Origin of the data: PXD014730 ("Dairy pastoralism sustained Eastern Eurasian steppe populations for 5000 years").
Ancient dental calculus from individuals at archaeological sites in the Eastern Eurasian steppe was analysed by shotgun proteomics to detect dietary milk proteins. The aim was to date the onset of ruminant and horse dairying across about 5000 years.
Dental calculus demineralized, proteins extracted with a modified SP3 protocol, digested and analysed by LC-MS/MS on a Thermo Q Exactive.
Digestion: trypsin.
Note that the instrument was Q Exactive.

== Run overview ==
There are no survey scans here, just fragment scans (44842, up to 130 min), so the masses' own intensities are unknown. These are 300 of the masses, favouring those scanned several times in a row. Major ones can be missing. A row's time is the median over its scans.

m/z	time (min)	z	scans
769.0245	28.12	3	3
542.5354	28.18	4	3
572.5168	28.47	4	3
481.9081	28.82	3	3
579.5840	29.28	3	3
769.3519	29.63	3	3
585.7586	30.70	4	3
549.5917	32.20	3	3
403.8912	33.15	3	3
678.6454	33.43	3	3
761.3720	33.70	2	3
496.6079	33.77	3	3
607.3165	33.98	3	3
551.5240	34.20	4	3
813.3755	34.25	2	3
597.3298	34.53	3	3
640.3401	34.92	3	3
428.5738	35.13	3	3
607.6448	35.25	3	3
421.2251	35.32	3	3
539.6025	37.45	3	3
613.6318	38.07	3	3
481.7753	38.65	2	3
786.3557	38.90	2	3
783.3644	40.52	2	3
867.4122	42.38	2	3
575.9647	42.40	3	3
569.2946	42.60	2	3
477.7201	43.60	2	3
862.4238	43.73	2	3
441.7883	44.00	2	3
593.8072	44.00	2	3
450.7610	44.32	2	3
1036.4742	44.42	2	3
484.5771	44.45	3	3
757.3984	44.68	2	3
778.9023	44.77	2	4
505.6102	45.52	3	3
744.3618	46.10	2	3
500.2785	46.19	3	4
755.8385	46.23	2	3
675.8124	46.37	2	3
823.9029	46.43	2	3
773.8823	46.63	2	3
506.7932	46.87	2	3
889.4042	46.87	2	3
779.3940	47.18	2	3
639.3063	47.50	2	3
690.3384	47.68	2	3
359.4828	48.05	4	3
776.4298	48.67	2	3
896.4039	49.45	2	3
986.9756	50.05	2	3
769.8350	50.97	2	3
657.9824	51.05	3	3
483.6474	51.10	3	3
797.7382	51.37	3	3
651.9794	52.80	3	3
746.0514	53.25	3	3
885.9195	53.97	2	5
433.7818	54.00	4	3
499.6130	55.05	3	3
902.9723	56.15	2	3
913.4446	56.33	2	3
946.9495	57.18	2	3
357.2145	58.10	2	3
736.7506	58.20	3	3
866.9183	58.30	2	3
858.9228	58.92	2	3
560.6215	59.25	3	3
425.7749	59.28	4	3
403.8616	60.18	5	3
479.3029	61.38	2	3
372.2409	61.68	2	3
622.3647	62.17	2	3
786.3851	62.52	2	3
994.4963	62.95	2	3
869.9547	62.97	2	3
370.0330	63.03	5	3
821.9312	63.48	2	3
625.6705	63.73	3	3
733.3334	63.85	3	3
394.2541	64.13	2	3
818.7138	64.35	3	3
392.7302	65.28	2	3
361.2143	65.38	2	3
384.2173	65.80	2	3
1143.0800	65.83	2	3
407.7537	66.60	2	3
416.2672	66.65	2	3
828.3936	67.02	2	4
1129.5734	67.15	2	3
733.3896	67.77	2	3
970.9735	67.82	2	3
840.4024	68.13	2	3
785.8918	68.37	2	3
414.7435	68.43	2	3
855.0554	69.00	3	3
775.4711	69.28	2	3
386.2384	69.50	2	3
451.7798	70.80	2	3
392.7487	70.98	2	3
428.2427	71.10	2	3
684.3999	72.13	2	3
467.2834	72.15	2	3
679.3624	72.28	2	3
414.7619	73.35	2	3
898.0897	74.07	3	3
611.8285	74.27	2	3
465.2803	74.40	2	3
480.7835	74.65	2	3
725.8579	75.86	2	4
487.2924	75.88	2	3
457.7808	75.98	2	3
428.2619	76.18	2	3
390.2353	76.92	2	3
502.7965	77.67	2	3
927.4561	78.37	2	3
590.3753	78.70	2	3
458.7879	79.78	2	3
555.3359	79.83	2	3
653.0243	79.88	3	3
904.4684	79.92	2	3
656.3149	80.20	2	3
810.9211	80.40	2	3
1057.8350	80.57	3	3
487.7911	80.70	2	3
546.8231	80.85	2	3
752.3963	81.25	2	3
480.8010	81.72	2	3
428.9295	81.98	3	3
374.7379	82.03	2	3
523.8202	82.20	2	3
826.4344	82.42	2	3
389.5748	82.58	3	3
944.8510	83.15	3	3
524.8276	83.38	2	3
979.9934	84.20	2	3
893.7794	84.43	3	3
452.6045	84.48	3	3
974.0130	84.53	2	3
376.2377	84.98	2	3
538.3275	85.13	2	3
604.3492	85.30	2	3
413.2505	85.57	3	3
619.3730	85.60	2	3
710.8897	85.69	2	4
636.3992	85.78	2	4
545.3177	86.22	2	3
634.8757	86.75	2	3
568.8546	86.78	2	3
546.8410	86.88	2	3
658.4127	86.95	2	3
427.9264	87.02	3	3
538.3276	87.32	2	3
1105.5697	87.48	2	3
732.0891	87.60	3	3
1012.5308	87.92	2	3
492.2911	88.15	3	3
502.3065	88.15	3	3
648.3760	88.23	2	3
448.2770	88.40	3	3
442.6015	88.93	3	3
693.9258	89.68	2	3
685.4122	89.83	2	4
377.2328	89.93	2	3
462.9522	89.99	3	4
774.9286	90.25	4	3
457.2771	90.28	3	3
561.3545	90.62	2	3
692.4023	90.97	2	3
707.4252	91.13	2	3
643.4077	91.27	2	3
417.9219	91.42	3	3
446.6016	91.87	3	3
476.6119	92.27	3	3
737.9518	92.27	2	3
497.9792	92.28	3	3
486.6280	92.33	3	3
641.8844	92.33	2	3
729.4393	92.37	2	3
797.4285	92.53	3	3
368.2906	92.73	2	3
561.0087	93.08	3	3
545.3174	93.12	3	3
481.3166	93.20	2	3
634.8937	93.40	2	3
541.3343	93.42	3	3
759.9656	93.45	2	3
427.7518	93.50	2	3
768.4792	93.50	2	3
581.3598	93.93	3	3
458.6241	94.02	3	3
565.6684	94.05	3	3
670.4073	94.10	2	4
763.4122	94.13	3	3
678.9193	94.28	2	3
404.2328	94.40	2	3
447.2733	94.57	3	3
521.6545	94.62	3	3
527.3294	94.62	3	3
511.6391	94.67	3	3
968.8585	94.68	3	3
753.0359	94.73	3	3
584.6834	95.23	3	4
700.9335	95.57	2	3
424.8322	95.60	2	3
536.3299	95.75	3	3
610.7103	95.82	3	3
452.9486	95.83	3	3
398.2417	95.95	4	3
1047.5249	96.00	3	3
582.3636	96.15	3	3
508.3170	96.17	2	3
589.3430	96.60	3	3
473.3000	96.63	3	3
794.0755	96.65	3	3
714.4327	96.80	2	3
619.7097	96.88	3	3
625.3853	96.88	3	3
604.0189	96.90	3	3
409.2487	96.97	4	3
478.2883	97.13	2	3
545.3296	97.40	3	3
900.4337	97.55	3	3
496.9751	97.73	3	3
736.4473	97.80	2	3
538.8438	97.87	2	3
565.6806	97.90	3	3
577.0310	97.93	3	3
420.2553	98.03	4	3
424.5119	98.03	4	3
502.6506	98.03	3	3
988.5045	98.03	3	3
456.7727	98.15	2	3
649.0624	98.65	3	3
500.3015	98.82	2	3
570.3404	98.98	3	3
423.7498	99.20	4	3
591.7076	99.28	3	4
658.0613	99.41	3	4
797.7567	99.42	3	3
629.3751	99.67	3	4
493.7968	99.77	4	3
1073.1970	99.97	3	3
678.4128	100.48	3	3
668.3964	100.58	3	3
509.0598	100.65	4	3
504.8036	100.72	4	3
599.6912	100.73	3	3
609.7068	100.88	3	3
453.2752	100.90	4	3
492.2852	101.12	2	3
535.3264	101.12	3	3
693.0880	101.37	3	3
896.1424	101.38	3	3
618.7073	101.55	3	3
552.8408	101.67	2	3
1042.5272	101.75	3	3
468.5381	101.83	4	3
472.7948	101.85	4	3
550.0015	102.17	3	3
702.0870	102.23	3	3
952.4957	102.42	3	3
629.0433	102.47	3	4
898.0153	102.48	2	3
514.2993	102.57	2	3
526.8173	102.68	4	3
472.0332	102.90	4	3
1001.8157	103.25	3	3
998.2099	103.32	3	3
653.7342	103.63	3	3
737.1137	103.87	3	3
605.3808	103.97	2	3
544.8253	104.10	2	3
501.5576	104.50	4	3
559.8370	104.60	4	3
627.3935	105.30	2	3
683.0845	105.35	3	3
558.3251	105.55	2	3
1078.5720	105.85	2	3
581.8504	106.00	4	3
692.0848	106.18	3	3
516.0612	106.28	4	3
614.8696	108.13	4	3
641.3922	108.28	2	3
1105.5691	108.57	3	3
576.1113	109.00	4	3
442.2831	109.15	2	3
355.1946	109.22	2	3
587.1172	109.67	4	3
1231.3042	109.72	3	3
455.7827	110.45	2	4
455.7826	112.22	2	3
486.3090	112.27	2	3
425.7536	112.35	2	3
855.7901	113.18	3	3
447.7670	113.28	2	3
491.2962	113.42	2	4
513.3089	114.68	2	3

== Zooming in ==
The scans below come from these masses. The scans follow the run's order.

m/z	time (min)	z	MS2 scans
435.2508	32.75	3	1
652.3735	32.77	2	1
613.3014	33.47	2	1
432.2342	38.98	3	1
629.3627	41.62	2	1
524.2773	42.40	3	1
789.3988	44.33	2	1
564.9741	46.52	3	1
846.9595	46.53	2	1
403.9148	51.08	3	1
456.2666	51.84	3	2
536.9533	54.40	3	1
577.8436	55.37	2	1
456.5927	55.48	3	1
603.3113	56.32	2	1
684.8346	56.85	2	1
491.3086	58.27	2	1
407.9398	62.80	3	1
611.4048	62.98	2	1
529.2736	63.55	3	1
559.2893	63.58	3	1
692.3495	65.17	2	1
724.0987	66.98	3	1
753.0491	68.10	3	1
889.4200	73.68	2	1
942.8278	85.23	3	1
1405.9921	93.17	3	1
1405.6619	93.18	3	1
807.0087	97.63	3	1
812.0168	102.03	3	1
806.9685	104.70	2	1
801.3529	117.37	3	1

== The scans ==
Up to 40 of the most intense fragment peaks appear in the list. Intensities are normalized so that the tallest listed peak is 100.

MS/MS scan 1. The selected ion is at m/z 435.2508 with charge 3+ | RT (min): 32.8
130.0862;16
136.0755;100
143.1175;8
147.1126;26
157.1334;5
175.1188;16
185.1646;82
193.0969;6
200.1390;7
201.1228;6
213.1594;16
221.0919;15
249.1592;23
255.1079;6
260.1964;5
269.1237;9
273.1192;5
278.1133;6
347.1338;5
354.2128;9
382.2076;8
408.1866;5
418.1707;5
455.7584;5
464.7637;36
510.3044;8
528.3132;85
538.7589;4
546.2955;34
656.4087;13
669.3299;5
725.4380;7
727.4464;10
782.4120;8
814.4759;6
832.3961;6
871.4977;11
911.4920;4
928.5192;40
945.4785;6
Marked peaks:
mz,ion
147.11,y1
260.20,y2
528.31,y5
656.41,y6
727.45,y7
814.48,y8
871.50,y9
928.52,y10
464.76,y10^2
546.30,y11^2
213.16,b2
130.09,y1-17
911.49,y10-17
455.76,y10-18^2
185.16,a2
193.10,internal YG-28
200.14,internal AK
221.09,internal YG
269.12,internal PGN
273.12,internal GGSA
278.11,internal YGG
354.21,internal AKPG
382.21,internal PGNI
136.08,Imm-Y
Sequences that fit: {"VLYGGSAKPGNIK": 0.99}

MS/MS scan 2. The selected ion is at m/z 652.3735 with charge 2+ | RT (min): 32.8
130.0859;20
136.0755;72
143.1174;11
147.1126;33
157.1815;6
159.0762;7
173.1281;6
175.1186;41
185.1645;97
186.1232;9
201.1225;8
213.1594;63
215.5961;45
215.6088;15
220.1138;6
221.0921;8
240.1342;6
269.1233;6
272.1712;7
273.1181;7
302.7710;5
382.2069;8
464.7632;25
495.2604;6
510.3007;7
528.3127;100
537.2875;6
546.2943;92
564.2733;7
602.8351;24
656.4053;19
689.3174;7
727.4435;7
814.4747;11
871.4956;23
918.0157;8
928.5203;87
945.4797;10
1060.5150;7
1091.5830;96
Same neutral mass as scan 1, in a different charge state and at about the same time. Recurring here: scan 1's y5, y6, y7, y8, y9, y10, y10^2 and y11^2.
Marked peaks:
mz,ion
147.11,y1
528.31,y5
656.41,y6
727.44,y7
814.47,y8
871.50,y9
928.52,y10
464.76,y10^2
1091.58,y11
546.29,y11^2
602.84,y12^2
213.16,b2
130.09,y1-17
537.29,y11-18^2
185.16,a2
159.08,internal SA
221.09,internal YG
269.12,internal PGN
273.12,internal GGSA
382.21,internal PGNI
136.08,Imm-Y
Sequences that fit: {"VLYGGSAKPGNIK": 0.99}

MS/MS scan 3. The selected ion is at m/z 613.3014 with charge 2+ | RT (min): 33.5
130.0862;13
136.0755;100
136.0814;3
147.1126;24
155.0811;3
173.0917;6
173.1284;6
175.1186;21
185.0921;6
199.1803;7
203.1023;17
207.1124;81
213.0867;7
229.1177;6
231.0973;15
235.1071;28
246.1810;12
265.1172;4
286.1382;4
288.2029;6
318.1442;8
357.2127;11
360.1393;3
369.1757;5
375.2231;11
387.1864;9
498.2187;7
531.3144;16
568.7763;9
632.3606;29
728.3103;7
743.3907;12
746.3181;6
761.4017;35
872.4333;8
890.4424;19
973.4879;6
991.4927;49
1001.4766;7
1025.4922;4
Marked peaks:
mz,ion
147.11,y1
246.18,y2
375.22,y3
531.31,y5
632.36,y6
761.40,y7
890.44,y8
991.49,y9
235.11,b2
130.09,y1-17
357.21,y3-18
743.39,y7-18
872.43,y8-18
973.49,y9-18
568.78,y10-18^2
318.14,b3-18
207.11,a2
203.10,internal TE-28
213.09,internal TE-18
229.12,internal VE
231.10,internal TE
265.12,internal YT
286.14,internal GVE
360.14,internal TEE
387.19,internal ETGV
136.08,Imm-Y
Sequences that fit: {"AYTEETGVEVK": 0.99}

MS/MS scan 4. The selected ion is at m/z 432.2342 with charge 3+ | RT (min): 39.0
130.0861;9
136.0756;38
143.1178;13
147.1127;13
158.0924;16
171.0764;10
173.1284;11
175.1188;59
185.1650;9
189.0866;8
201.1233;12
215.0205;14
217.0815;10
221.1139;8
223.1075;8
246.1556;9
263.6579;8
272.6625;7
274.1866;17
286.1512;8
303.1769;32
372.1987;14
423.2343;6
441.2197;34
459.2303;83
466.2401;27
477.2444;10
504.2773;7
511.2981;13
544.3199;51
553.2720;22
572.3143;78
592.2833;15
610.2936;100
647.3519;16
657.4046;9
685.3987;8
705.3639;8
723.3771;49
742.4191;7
Marked peaks:
mz,ion
175.12,y1
246.16,y2
303.18,y3
466.24,y4
553.27,y5
610.29,y6
723.38,y7
372.20,b3
459.23,b4
572.31,b5
685.40,b6
742.42,b7
158.09,y1-17
286.15,y3-17
592.28,y6-18
705.36,y7-18
441.22,b4-18
221.11,b4-18^2
544.32,a5
657.40,a6
173.13,internal SI-28
201.12,internal SI
136.08,Imm-Y
Sequences that fit: {"RSQSILGSYGAR": 0.99}

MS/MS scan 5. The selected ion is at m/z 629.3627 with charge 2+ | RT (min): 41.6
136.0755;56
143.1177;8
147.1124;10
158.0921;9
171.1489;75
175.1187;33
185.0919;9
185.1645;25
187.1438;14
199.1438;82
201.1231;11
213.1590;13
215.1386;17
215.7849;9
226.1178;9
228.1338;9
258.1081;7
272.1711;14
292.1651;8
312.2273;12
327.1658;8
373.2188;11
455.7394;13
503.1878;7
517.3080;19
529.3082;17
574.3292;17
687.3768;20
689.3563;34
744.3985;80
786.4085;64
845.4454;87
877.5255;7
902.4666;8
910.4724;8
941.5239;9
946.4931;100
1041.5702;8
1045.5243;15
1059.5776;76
Marked peaks:
mz,ion
175.12,y1
272.17,y2
373.22,y3
529.31,y5
687.38,y7
744.40,y8
845.45,y9
946.49,y10
1059.58,y11
199.14,b2
312.23,b3
158.09,y1-17
1041.57,y11-18
171.15,a2
185.16,internal VL-28
187.14,internal LT-28
201.12,internal VT
213.16,internal VL
215.14,internal LT
Sequences that fit: {"VVLTTGGTGVTPR": 0.99}

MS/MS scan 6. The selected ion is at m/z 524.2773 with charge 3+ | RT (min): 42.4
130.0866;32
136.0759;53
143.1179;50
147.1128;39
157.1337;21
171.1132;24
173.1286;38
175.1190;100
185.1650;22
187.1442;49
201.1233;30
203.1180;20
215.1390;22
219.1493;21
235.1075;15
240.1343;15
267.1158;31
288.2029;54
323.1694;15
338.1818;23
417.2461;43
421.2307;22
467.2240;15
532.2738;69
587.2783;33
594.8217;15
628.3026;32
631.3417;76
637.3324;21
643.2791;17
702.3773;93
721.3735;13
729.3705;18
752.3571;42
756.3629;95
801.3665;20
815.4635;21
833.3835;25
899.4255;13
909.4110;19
Marked peaks:
mz,ion
175.12,y1
288.20,y2
417.25,y3
532.27,y4
631.34,y5
702.38,y6
815.46,y7
729.37,y12^2
628.30,b5
756.36,b6
201.12,a2
143.12,internal AV-28
171.11,internal AV
Sequences that fit: {"LN(deam)RQN(deam)QIAVDEIR": 0.35, "LNRQ(deam)N(deam)QIAVDEIR": 0.30, "LN(deam)RQ(deam)NQIAVDEIR": 0.25}

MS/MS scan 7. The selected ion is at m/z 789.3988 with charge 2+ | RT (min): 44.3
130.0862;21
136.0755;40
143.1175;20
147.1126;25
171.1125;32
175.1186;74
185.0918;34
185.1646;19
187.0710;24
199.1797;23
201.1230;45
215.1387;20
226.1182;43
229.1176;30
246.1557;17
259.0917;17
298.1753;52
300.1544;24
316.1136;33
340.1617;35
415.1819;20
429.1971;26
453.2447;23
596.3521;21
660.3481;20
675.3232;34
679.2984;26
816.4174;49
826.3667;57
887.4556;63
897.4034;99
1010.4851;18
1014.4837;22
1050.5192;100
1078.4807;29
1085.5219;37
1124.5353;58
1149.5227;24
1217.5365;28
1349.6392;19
Marked peaks:
mz,ion
147.11,y1
816.42,y8
887.46,y9
1050.52,y10
171.11,b2
300.15,b3
429.20,b4
130.09,y1-17
201.12,y2-17
143.12,a2
316.11,internal GEE
415.18,internal GEEV
136.08,Imm-Y
Sequences that fit: {"IGEEVYAAQQAAEAK": 0.99}

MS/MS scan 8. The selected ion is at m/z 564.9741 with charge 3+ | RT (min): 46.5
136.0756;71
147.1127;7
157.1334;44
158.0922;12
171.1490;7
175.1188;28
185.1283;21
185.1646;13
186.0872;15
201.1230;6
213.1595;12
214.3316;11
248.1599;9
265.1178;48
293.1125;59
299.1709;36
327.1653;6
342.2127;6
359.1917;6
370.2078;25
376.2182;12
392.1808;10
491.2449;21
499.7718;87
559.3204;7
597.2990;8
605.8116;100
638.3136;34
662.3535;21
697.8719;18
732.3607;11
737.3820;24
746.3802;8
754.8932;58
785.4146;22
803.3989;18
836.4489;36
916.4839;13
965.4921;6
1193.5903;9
Marked peaks:
mz,ion
175.12,y1
559.32,y5
785.41,y7
499.77,y9^2
605.81,y11^2
662.35,y12^2
697.87,y13^2
754.89,y14^2
185.13,b2
299.17,b3
370.21,b4
158.09,y1-17
1193.59,y11-17
597.30,y11-17^2
746.38,y14-17^2
157.13,a2
342.21,a4
186.09,internal NA
Sequences that fit: {"AINAIPDGRPEAIAER": 0.99}

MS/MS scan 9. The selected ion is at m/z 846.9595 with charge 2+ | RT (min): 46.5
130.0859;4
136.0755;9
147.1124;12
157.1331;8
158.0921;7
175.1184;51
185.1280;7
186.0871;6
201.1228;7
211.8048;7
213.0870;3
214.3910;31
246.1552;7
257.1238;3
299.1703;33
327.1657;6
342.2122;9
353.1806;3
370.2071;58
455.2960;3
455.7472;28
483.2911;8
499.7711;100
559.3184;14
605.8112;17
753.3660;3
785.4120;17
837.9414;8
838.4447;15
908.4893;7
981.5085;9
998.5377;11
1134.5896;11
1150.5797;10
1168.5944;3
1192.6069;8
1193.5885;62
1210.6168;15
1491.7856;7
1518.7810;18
The same neutral mass as scan 8, at another charge and at about the same time. Recurring here: scan 8's b2, b3, b4, y1, y5, y7, y9^2 and y11^2.
Marked peaks:
mz,ion
175.12,y1
559.32,y5
785.41,y7
998.54,y9
499.77,y9^2
1210.62,y11
605.81,y11^2
185.13,b2
299.17,b3
370.21,b4
483.29,b5
908.49,b9
1134.59,b11
1518.78,b15
158.09,y1-17
981.51,y9-17
1192.61,y11-18
1193.59,y11-17
353.18,b4-17
157.13,a2
342.21,a4
455.30,a5
837.94,precursor-18^2
838.44,precursor-17^2
186.09,internal NA
213.09,internal PD
Sequences that fit: {"AINAIPDGRPEAIAER": 0.99}

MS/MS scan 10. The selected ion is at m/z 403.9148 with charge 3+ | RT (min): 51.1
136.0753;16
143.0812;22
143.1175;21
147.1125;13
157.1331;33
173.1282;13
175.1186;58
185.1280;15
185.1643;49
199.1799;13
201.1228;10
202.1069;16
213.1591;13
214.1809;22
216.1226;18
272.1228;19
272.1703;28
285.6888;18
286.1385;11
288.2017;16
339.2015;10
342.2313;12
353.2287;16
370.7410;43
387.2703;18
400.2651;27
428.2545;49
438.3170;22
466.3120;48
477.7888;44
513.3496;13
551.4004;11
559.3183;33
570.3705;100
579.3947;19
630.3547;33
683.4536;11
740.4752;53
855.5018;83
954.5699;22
Marked peaks:
mz,ion
175.12,y1
272.17,y2
400.27,y3
513.35,y4
570.37,y5
285.69,y5^2
683.45,y6
342.23,y6^2
740.48,y7
370.74,y7^2
855.50,y8
428.25,y8^2
954.57,y9
477.79,y9^2
143.08,b2
157.13,internal AI-28
185.13,internal AI
185.16,internal IV-28
213.16,internal IV
272.12,internal VDG
286.14,internal DGL
Sequences that fit: {"AAIVDGLGIKPR": 0.99}

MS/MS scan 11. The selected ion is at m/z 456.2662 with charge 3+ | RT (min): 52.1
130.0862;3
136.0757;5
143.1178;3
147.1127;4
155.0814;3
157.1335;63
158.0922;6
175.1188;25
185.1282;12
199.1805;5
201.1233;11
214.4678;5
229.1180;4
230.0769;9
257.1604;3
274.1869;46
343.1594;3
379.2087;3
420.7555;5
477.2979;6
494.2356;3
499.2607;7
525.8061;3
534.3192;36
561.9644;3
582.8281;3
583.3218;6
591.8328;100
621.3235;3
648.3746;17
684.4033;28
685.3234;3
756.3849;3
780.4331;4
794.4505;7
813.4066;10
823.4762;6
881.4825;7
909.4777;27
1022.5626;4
Marked peaks:
mz,ion
175.12,y1
274.19,y2
684.40,y6
420.76,y7^2
477.30,y8^2
534.32,y9^2
591.83,y10^2
648.37,y11^2
185.13,b2
780.43,b7
158.09,y1-17
257.16,y2-17
823.48,y7-17
525.81,y9-17^2
582.83,y10-18^2
583.32,y10-17^2
157.13,a2
201.12,internal LD-28
229.12,internal LD
230.08,internal DN
343.16,internal LDN
499.26,internal DNIR
Sequences that fit: {"ALDNIRPALEVR": 0.99}

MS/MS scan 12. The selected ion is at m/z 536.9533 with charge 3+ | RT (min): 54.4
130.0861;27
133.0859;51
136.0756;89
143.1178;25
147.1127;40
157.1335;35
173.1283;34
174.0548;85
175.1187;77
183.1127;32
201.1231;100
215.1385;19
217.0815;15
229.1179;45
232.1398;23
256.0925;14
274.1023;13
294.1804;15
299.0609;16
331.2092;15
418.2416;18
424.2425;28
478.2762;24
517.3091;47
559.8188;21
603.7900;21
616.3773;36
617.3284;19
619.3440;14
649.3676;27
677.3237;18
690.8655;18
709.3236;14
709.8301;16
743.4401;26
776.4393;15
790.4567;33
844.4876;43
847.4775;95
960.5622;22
Marked peaks:
mz,ion
175.12,y1
790.46,y7
847.48,y8
424.24,y8^2
960.56,y9
559.82,y11^2
617.33,y12^2
690.87,y13^2
229.12,b2
201.12,a2
256.09,internal N(deam)SA-18
274.10,internal N(deam)SA
136.08,Imm-Y
Sequences that fit: {"VQ(deam)FN(deam)SAIGPYKGGLR": 0.98}

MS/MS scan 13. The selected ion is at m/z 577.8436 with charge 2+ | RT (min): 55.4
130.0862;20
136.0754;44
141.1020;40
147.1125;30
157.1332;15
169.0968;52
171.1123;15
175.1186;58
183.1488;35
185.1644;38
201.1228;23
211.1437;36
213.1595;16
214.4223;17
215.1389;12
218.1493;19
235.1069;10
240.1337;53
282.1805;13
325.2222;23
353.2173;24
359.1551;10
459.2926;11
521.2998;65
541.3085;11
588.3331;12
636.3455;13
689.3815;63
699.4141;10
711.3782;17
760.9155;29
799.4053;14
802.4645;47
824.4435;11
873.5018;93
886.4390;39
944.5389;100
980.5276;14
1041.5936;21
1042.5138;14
Marked peaks:
mz,ion
147.11,y1
218.15,y2
459.29,y4
588.33,y5
689.38,y6
802.46,y7
873.50,y8
944.54,y9
1041.59,y10
521.30,y10^2
211.14,b2
282.18,b3
353.22,b4
824.44,b8
130.09,y1-17
201.12,y2-17
183.15,a2
325.22,a4
141.10,internal PA-28
169.10,internal PA
215.14,internal IT
240.13,internal PAA
359.16,internal TEQ
Sequences that fit: {"LPAAITEQLAK": 0.99}

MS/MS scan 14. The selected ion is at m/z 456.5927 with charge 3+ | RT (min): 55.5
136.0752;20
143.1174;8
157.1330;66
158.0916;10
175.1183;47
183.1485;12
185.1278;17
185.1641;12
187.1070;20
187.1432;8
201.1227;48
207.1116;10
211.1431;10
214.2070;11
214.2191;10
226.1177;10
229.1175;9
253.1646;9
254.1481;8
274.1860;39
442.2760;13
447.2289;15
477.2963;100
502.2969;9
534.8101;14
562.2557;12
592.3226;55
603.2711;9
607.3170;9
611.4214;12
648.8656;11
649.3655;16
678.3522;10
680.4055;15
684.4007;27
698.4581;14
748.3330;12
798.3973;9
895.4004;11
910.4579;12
Compared with scan 11, the neutral mass is about 0.98 Da heavier. Recurring here: scan 11's b2, y1, y2, y6 and y8^2. Shifted by that mass, divided by the ion's charge: scan 11's y9^2 to 534.81, y10^2 to 592.32, y11^2 to 648.87.
Marked peaks:
mz,ion
175.12,y1
274.19,y2
684.40,y6
477.30,y8^2
534.81,y9^2
592.32,y10^2
648.87,y11^2
185.13,b2
158.09,y1-17
157.13,a2
201.12,internal LD-28
229.12,internal LD
649.37,y11^2 iso1
Sequences that fit: {"ALDN(deam)IRPALEVR": 0.99}

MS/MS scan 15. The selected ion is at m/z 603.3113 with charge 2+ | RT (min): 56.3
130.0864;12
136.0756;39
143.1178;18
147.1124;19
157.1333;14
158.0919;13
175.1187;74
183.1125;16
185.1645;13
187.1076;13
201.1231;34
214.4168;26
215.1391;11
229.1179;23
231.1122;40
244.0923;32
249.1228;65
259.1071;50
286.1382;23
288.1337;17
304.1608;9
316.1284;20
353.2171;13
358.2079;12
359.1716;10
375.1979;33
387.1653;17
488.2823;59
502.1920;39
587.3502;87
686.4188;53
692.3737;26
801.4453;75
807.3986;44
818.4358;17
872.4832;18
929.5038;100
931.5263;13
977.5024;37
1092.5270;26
Marked peaks:
mz,ion
175.12,y1
304.16,y2
375.20,y3
488.28,y4
587.35,y5
686.42,y6
801.45,y7
872.48,y8
929.50,y9
158.09,y1-17
259.11,b2-18
316.13,b3-18
387.17,b4-18
502.19,b5-18
249.12,a2
244.09,internal GAD
286.14,internal ADV
Sequences that fit: {"EFGADVVIAER": 0.99}

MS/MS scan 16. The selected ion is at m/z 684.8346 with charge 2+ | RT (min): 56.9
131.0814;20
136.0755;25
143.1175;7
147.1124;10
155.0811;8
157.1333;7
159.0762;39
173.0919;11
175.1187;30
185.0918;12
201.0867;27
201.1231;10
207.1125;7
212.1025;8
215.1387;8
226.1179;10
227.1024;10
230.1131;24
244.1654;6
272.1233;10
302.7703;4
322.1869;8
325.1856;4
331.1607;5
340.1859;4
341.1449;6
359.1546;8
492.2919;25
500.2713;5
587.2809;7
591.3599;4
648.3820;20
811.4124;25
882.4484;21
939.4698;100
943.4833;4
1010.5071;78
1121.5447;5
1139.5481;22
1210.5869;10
Marked peaks:
mz,ion
175.12,y1
322.19,y2
492.29,y4
591.36,y5
648.38,y6
811.41,y7
882.45,y8
939.47,y9
1010.51,y10
1139.55,y11
1210.59,y12
159.08,b2
230.11,b3
359.15,b4
1121.54,y11-18
212.10,b3-18
341.14,b4-18
131.08,a2
331.16,a4
173.09,internal AE-28
201.09,internal AE
272.12,internal AAE
Sequences that fit: {"SAAEAGAM(diox)GVGLFR": 0.90}

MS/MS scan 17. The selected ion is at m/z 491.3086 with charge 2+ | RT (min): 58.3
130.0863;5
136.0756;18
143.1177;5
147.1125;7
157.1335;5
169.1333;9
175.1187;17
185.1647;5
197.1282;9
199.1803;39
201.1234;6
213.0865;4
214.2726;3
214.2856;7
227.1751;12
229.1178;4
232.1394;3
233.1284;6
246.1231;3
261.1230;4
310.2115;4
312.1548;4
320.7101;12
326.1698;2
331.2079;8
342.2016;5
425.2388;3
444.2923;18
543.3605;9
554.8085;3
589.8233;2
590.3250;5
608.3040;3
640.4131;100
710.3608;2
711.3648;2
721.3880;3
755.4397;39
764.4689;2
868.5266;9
Marked peaks:
mz,ion
175.12,y1
232.14,y2
331.21,y3
444.29,y4
543.36,y5
640.41,y6
320.71,y6^2
755.44,y7
868.53,y8
227.18,b2
342.20,b3
199.18,a2
169.13,internal PV-28
197.13,internal PV
201.12,internal LD-28
213.09,internal DP
229.12,internal LD
310.21,internal PVI
312.15,internal DPV
326.17,internal LDP
425.24,internal LDPV
Sequences that fit: {"ILDPVIVGR": 0.99}

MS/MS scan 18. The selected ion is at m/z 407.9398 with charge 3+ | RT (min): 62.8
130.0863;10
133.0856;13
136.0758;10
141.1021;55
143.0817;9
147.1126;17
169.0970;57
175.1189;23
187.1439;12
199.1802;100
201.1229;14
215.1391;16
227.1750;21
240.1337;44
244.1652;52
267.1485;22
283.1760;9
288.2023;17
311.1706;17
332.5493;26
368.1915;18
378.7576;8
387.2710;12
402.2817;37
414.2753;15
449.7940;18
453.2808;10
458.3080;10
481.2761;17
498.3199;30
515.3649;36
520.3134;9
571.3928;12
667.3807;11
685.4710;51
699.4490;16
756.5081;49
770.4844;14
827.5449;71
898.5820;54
Marked peaks:
mz,ion
147.11,y1
402.28,y3
515.36,y4
685.47,y6
756.51,y7
378.76,y7^2
827.54,y8
414.28,y8^2
898.58,y9
449.79,y9^2
498.32,y10^2
332.55,y10^3
227.18,b2
130.09,y1-17
199.18,a2
141.10,internal PA-28
143.08,internal AA
169.10,internal PA
240.13,internal PAA
311.17,internal PAAA
368.19,internal PAAAG
481.28,internal PAAAGL
Sequences that fit: {"LLPAAAGLLVRK": 0.99}

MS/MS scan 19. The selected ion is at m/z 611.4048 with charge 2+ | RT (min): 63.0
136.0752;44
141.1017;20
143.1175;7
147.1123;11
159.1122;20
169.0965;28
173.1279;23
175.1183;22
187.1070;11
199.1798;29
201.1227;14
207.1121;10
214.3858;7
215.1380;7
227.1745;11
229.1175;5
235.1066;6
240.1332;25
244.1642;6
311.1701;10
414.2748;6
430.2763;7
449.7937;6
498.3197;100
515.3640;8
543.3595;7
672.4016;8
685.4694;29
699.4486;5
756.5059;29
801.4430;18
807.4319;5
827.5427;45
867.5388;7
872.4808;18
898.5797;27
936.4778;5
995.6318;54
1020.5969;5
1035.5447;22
The same neutral mass as scan 18, in a different charge state and at about the same time. The peaks in common include that scan's y4, y6, y7, y8, y8^2, y9, y9^2 and y10^2.
Marked peaks:
mz,ion
147.11,y1
515.36,y4
685.47,y6
756.51,y7
827.54,y8
414.27,y8^2
898.58,y9
449.79,y9^2
995.63,y10
498.32,y10^2
227.17,b2
199.18,a2
141.10,internal PA-28
169.10,internal PA
240.13,internal PAA
311.17,internal PAAA
Sequences that fit: {"LLPAAAGLLVRK": 0.99}

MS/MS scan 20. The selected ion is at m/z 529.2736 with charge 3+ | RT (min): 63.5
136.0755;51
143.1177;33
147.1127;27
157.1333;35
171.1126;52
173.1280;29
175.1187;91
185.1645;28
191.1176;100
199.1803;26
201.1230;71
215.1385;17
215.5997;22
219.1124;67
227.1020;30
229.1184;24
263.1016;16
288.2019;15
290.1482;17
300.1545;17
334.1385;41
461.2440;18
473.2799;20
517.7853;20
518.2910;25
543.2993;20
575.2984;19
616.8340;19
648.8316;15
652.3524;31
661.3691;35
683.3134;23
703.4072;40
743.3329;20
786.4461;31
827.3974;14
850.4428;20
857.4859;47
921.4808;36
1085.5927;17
Marked peaks:
mz,ion
175.12,y1
518.29,y4
703.41,y6
850.44,y7
921.48,y8
461.24,y8^2
517.79,y9^2
575.30,y10^2
648.83,y11^2
219.11,b2
290.15,b3
786.45,y7-64
857.49,y8-64
1085.59,y10-64
543.30,y10-64^2
616.83,y11-64^2
191.12,a2
300.15,internal DIA
334.14,internal AFD
Sequences that fit: {"FAAFDIAM(ox)GKLTER": 0.99}

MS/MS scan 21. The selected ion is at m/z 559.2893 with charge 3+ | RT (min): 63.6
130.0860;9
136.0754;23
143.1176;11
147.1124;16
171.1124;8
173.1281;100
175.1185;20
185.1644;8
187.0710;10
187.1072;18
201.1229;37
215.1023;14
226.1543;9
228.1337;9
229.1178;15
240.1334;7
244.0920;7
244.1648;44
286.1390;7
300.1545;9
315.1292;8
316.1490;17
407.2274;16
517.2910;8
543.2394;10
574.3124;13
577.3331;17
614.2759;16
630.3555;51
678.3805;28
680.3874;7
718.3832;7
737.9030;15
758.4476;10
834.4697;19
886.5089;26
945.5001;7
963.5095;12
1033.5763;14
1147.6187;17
Marked peaks:
mz,ion
147.11,y1
244.16,y2
407.23,y3
577.33,y5
678.38,y6
834.47,y8
963.51,y9
315.13,b4
543.24,b6
614.28,b7
130.09,y1-17
226.15,y2-18
945.50,y9-18
244.09,internal GGE
286.14,internal GEV
300.15,internal VEA
136.08,Imm-Y
Sequences that fit: {"AGGEVEAVEGVTGLYPK": 0.99}

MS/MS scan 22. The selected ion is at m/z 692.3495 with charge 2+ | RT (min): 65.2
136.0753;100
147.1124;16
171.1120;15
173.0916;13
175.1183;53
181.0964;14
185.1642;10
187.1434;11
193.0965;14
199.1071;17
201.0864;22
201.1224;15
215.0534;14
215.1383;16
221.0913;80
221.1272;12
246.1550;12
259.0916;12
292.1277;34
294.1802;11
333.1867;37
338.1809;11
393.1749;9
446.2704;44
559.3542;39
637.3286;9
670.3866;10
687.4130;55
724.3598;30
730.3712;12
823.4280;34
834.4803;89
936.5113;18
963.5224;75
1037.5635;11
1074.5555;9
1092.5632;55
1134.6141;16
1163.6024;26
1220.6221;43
Marked peaks:
mz,ion
175.12,y1
246.16,y2
333.19,y3
446.27,y4
559.35,y5
687.41,y6
834.48,y7
963.52,y8
1092.56,y9
1163.60,y10
1220.62,y11
221.09,b2
292.13,b3
670.39,y6-17
1074.56,y9-18
193.10,a2
173.09,internal AE-28
201.09,internal AE
201.12,internal LS
259.09,internal EE
136.08,Imm-Y
Sequences that fit: {"YGAEEFQILSAR": 0.99}

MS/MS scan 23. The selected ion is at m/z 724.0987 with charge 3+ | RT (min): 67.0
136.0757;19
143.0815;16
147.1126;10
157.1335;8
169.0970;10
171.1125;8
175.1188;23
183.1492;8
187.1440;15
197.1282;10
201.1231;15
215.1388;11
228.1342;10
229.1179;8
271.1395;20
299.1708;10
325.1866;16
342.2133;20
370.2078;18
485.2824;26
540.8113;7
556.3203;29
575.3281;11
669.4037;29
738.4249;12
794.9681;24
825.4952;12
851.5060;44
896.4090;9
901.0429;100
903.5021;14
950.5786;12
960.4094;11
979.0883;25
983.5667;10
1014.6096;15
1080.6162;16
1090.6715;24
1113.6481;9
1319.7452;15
Marked peaks:
mz,ion
175.12,y1
485.28,y5
556.32,y6
669.40,y7
825.50,y9
983.57,y11
1080.62,y12
540.81,y12^2
1319.75,y15
738.42,y16^2
794.97,y17^2
851.51,y18^2
901.04,y19^2
950.58,y20^2
979.09,y21^2
1014.61,y22^2
143.08,b2
271.14,b4
370.21,b5
1090.67,b12
342.21,a5
169.10,internal PA
197.13,internal PV
228.13,internal AGV
299.17,internal AAGV
Sequences that fit: {"AAAGVVLLRPAAPGTGVIAGGPVR": 0.99}

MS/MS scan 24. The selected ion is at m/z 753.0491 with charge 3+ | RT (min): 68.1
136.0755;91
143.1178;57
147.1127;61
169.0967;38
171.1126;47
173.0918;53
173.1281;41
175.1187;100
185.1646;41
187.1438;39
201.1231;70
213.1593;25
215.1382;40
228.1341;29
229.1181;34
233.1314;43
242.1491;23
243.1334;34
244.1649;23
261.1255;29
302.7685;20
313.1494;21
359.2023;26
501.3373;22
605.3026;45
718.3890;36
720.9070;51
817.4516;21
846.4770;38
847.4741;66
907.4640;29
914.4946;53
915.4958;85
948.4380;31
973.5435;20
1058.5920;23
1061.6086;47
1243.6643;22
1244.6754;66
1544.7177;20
Marked peaks:
mz,ion
175.12,y1
359.20,y3
948.44,y8
201.12,b2
173.13,a2
Sequences that fit: {"VTGGEPALVAADQVDLM(ox)DVSPR with an M+1 precursor": 0.35}

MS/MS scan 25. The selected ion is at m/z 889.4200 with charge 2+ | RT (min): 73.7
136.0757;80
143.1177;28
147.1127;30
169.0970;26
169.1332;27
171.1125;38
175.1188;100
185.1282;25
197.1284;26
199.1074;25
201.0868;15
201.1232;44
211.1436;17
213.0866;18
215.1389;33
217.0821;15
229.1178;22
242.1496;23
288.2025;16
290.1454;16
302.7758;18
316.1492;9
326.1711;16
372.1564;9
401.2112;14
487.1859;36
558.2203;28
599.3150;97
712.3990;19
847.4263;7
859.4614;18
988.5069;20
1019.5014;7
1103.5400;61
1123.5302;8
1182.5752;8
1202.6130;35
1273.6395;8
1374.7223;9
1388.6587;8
Marked peaks:
mz,ion
175.12,y1
401.21,y3
599.32,y5
712.40,y6
859.46,y7
988.51,y8
1103.54,y9
1202.61,y10
1273.64,y11
1388.66,y12
326.17,b3-64
372.16,b3-18
487.19,b4-18
558.22,b5-18
215.14,a2
143.12,internal AV-28
171.11,internal AV
199.11,internal PT
211.14,internal IP
Sequences that fit: {"ELM(ox)DAVDEFIPTPER": 0.99}

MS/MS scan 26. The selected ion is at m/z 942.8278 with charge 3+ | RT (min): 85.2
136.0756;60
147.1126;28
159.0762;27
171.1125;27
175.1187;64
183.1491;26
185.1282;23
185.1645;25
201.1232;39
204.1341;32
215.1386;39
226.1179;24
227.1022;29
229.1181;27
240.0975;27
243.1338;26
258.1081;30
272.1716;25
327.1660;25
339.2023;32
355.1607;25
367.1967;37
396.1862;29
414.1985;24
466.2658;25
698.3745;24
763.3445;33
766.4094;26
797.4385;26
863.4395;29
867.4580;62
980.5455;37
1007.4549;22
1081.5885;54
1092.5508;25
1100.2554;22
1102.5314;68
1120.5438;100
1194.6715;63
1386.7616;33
Marked peaks:
mz,ion
147.11,y1
204.13,y2
367.20,y3
466.27,y4
766.41,y7
867.46,y8
980.55,y9
1081.59,y10
1194.67,y11
258.11,b2
355.16,b3
1007.45,b8
1120.54,b9
240.10,b2-18
1102.53,b9-18
327.17,a3
1092.55,a9
185.13,internal AI
215.14,internal LT
226.12,internal QP
414.20,internal PTQS
136.08,Imm-Y
Sequences that fit: {"EQPFYRDAIPTQSVLTITSNVVYGK": 0.99}

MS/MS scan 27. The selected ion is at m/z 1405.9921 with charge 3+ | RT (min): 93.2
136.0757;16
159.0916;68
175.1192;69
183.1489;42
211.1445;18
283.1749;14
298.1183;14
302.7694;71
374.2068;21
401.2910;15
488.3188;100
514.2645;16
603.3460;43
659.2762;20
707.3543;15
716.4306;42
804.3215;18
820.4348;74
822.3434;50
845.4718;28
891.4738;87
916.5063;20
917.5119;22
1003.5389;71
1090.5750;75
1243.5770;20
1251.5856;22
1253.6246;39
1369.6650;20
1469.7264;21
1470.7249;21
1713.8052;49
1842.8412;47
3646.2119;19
Marked peaks:
mz,ion
175.12,y1
401.29,y3
488.32,y4
603.35,y5
716.43,y6
845.47,y7
916.51,y8
1003.54,y9
1090.58,y10
1253.62,y11
1469.73,y13
1842.84,y17
1251.59,y24^2
659.28,b6
822.34,b7
1713.81,b15
804.32,b7-18
183.15,internal PL-28
211.14,internal PL
283.17,internal PGK
374.21,internal PLY
136.08,Imm-Y
159.09,Imm-W
917.51,y8 iso1
1470.72,y13 iso1
Sequences that fit: {"TGWQADYPGKYN(deam)FIAPLYGTGAGSNDTDYSSAELDSLLR with an M+1 precursor": 0.90}

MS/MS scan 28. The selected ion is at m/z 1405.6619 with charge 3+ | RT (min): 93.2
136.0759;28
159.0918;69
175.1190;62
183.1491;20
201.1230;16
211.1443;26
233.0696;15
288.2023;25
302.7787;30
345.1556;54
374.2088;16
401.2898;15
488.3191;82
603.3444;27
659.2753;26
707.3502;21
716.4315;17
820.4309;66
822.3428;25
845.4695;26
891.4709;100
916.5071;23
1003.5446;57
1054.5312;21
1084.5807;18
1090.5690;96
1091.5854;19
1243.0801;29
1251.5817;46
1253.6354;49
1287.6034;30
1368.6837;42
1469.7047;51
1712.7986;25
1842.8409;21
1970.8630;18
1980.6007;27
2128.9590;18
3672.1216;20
Marked peaks:
mz,ion
175.12,y1
288.20,y2
401.29,y3
488.32,y4
603.34,y5
716.43,y6
845.47,y7
916.51,y8
1003.54,y9
1090.57,y10
1253.64,y11
1368.68,y12
1469.70,y13
1842.84,y17
1970.86,y19
2128.96,y21
1251.58,y24^2
345.16,b3
659.28,b6
822.34,b7
1712.80,b15
1243.08,y24-17^2
183.15,internal PL-28
201.12,internal SL
211.14,internal PL
374.21,internal PLY
707.35,internal PGKYNF
136.08,Imm-Y
159.09,Imm-W
Sequences that fit: {"TGWQADYPGKYNFIAPLYGTGAGSNDTDYSSAELDSLLR with an M+1 precursor": 0.98}

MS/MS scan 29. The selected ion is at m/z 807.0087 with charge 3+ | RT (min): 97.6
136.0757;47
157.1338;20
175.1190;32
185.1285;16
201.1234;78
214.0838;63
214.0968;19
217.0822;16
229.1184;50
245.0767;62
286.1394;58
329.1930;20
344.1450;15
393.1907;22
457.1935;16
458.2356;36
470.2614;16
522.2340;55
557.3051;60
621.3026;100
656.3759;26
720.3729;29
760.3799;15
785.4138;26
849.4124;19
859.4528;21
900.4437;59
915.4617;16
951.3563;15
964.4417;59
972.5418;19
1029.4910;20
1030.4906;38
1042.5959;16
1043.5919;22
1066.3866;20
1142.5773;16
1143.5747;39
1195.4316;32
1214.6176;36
Marked peaks:
mz,ion
175.12,y1
393.19,y3
522.23,y4
621.30,y5
720.37,y6
849.41,y7
964.44,y8
951.36,b8
1066.39,b9
1195.43,b10
329.19,y3-64
458.24,y4-64
557.31,y5-64
656.38,y6-64
785.41,y7-64
900.44,y8-64
344.15,internal DEV
136.08,Imm-Y
Sequences that fit: {"EGYEQ(deam)DEVDEFLDEVVEAM(ox)R": 0.85}

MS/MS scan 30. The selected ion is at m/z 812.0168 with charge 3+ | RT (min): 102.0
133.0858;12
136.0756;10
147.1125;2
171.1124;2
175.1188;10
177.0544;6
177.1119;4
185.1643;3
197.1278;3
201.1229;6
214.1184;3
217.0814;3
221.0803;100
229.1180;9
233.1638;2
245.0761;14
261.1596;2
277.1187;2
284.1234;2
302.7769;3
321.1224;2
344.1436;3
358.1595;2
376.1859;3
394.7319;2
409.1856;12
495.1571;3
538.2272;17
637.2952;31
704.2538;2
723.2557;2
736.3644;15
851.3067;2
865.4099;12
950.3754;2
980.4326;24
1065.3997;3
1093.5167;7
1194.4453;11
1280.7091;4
Marked peaks:
mz,ion
175.12,y1
409.19,y3
538.23,y4
637.30,y5
736.36,y6
865.41,y7
980.43,y8
1093.52,y9
851.31,b7
950.38,b8
1065.40,b9
1194.45,b10
321.12,y2-17
704.25,b6-18
201.12,internal EV-28
217.08,internal DE-28
229.12,internal EV
233.16,internal FL-28
245.08,internal DE
261.16,internal FL
277.12,internal EF
344.14,internal DEV
358.16,internal LDE
376.19,internal FLD
136.08,Imm-Y
Sequences that fit: {"EGYEQDEVDEFLDEVVEAM(diox)R": 0.90}

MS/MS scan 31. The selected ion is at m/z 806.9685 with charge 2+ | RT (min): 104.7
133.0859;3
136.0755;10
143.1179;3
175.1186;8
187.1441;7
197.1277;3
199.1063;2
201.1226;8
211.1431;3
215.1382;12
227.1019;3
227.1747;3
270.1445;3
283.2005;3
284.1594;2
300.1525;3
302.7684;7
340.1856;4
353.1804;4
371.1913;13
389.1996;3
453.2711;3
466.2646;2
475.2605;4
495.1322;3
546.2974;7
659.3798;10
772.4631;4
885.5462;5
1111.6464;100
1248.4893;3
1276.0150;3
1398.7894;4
Marked peaks:
mz,ion
175.12,y1
475.26,y5
546.30,y6
659.38,y7
772.46,y8
885.55,y9
1111.65,y11
1398.79,y14
215.14,b2
389.20,b4
197.13,b2-18
284.16,b3-18
371.19,b4-18
187.14,a2
199.11,internal PE-28
201.12,internal SL
211.14,internal LP
227.10,internal PE
227.17,internal LL
340.19,internal LPE
453.27,internal LPEL
Sequences that fit: {"LTSSLPELLLAAATGR": 0.99}

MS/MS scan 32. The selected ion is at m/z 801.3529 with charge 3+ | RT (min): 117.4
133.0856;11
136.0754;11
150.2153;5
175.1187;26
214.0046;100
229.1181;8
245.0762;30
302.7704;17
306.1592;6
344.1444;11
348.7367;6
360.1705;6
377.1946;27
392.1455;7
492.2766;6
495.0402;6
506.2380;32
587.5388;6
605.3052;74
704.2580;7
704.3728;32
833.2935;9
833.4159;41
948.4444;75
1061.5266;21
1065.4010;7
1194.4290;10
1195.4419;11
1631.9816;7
Compared with scan 30, the neutral mass is about 31.99 Da lighter. Shared peaks include that scan's b9, b10 and y1. Shifted by that mass: scan 30's y3 to 377.19, y4 to 506.24, y5 to 605.31, y6 to 704.37, y7 to 833.42.
Marked peaks:
mz,ion
175.12,y1
306.16,y2
377.19,y3
506.24,y4
605.31,y5
704.37,y6
833.42,y7
948.44,y8
1061.53,y9
1065.40,b9
1194.43,b10
360.17,y3-17
704.26,b6-18
833.29,b7-18
229.12,internal EV
245.08,internal DE
344.14,internal DEV
392.15,internal DEF
136.08,Imm-Y
1195.44,b10 iso1
Sequences that fit: {"EGYEQDEVDEFLDEVVEAMR": 0.99}

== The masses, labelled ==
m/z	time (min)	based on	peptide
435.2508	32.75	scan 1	VLYGGSAKPGNIK
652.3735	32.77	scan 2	VLYGGSAKPGNIK
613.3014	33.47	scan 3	AYTEETGVEVK
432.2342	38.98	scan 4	RSQSILGSYGAR
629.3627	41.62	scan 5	VVLTTGGTGVTPR
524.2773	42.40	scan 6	LN(deam)RQN(deam)QIAVDEIR (site uncertain)
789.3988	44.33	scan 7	IGEEVYAAQQAAEAK
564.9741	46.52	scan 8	AINAIPDGRPEAIAER
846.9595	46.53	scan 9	AINAIPDGRPEAIAER
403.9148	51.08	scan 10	AAIVDGLGIKPR
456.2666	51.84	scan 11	ALDNIRPALEVR
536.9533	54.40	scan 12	VQ(deam)FN(deam)SAIGPYKGGLR
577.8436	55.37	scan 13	LPAAITEQLAK
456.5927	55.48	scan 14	ALDN(deam)IRPALEVR
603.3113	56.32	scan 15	EFGADVVIAER
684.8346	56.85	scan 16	SAAEAGAM(diox)GVGLFR
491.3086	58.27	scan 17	ILDPVIVGR
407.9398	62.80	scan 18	LLPAAAGLLVRK
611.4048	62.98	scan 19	LLPAAAGLLVRK
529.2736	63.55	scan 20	FAAFDIAM(ox)GKLTER
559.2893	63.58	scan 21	AGGEVEAVEGVTGLYPK
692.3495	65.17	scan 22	YGAEEFQILSAR
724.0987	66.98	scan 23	AAAGVVLLRPAAPGTGVIAGGPVR
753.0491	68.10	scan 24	VTGGEPALVAADQVDLM(ox)DVSPR with an M+1 precursor (only a guess)
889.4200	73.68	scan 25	ELM(ox)DAVDEFIPTPER
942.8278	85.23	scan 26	EQPFYRDAIPTQSVLTITSNVVYGK
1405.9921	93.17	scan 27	TGWQADYPGKYN(deam)FIAPLYGTGAGSNDTDYSSAELDSLLR with an M+1 precursor
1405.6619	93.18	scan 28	TGWQADYPGKYNFIAPLYGTGAGSNDTDYSSAELDSLLR with an M+1 precursor
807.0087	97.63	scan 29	EGYEQ(deam)DEVDEFLDEVVEAM(ox)R
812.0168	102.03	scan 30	EGYEQDEVDEFLDEVVEAM(diox)R
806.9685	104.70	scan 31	LTSSLPELLLAAATGR
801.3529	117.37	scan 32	EGYEQDEVDEFLDEVVEAMR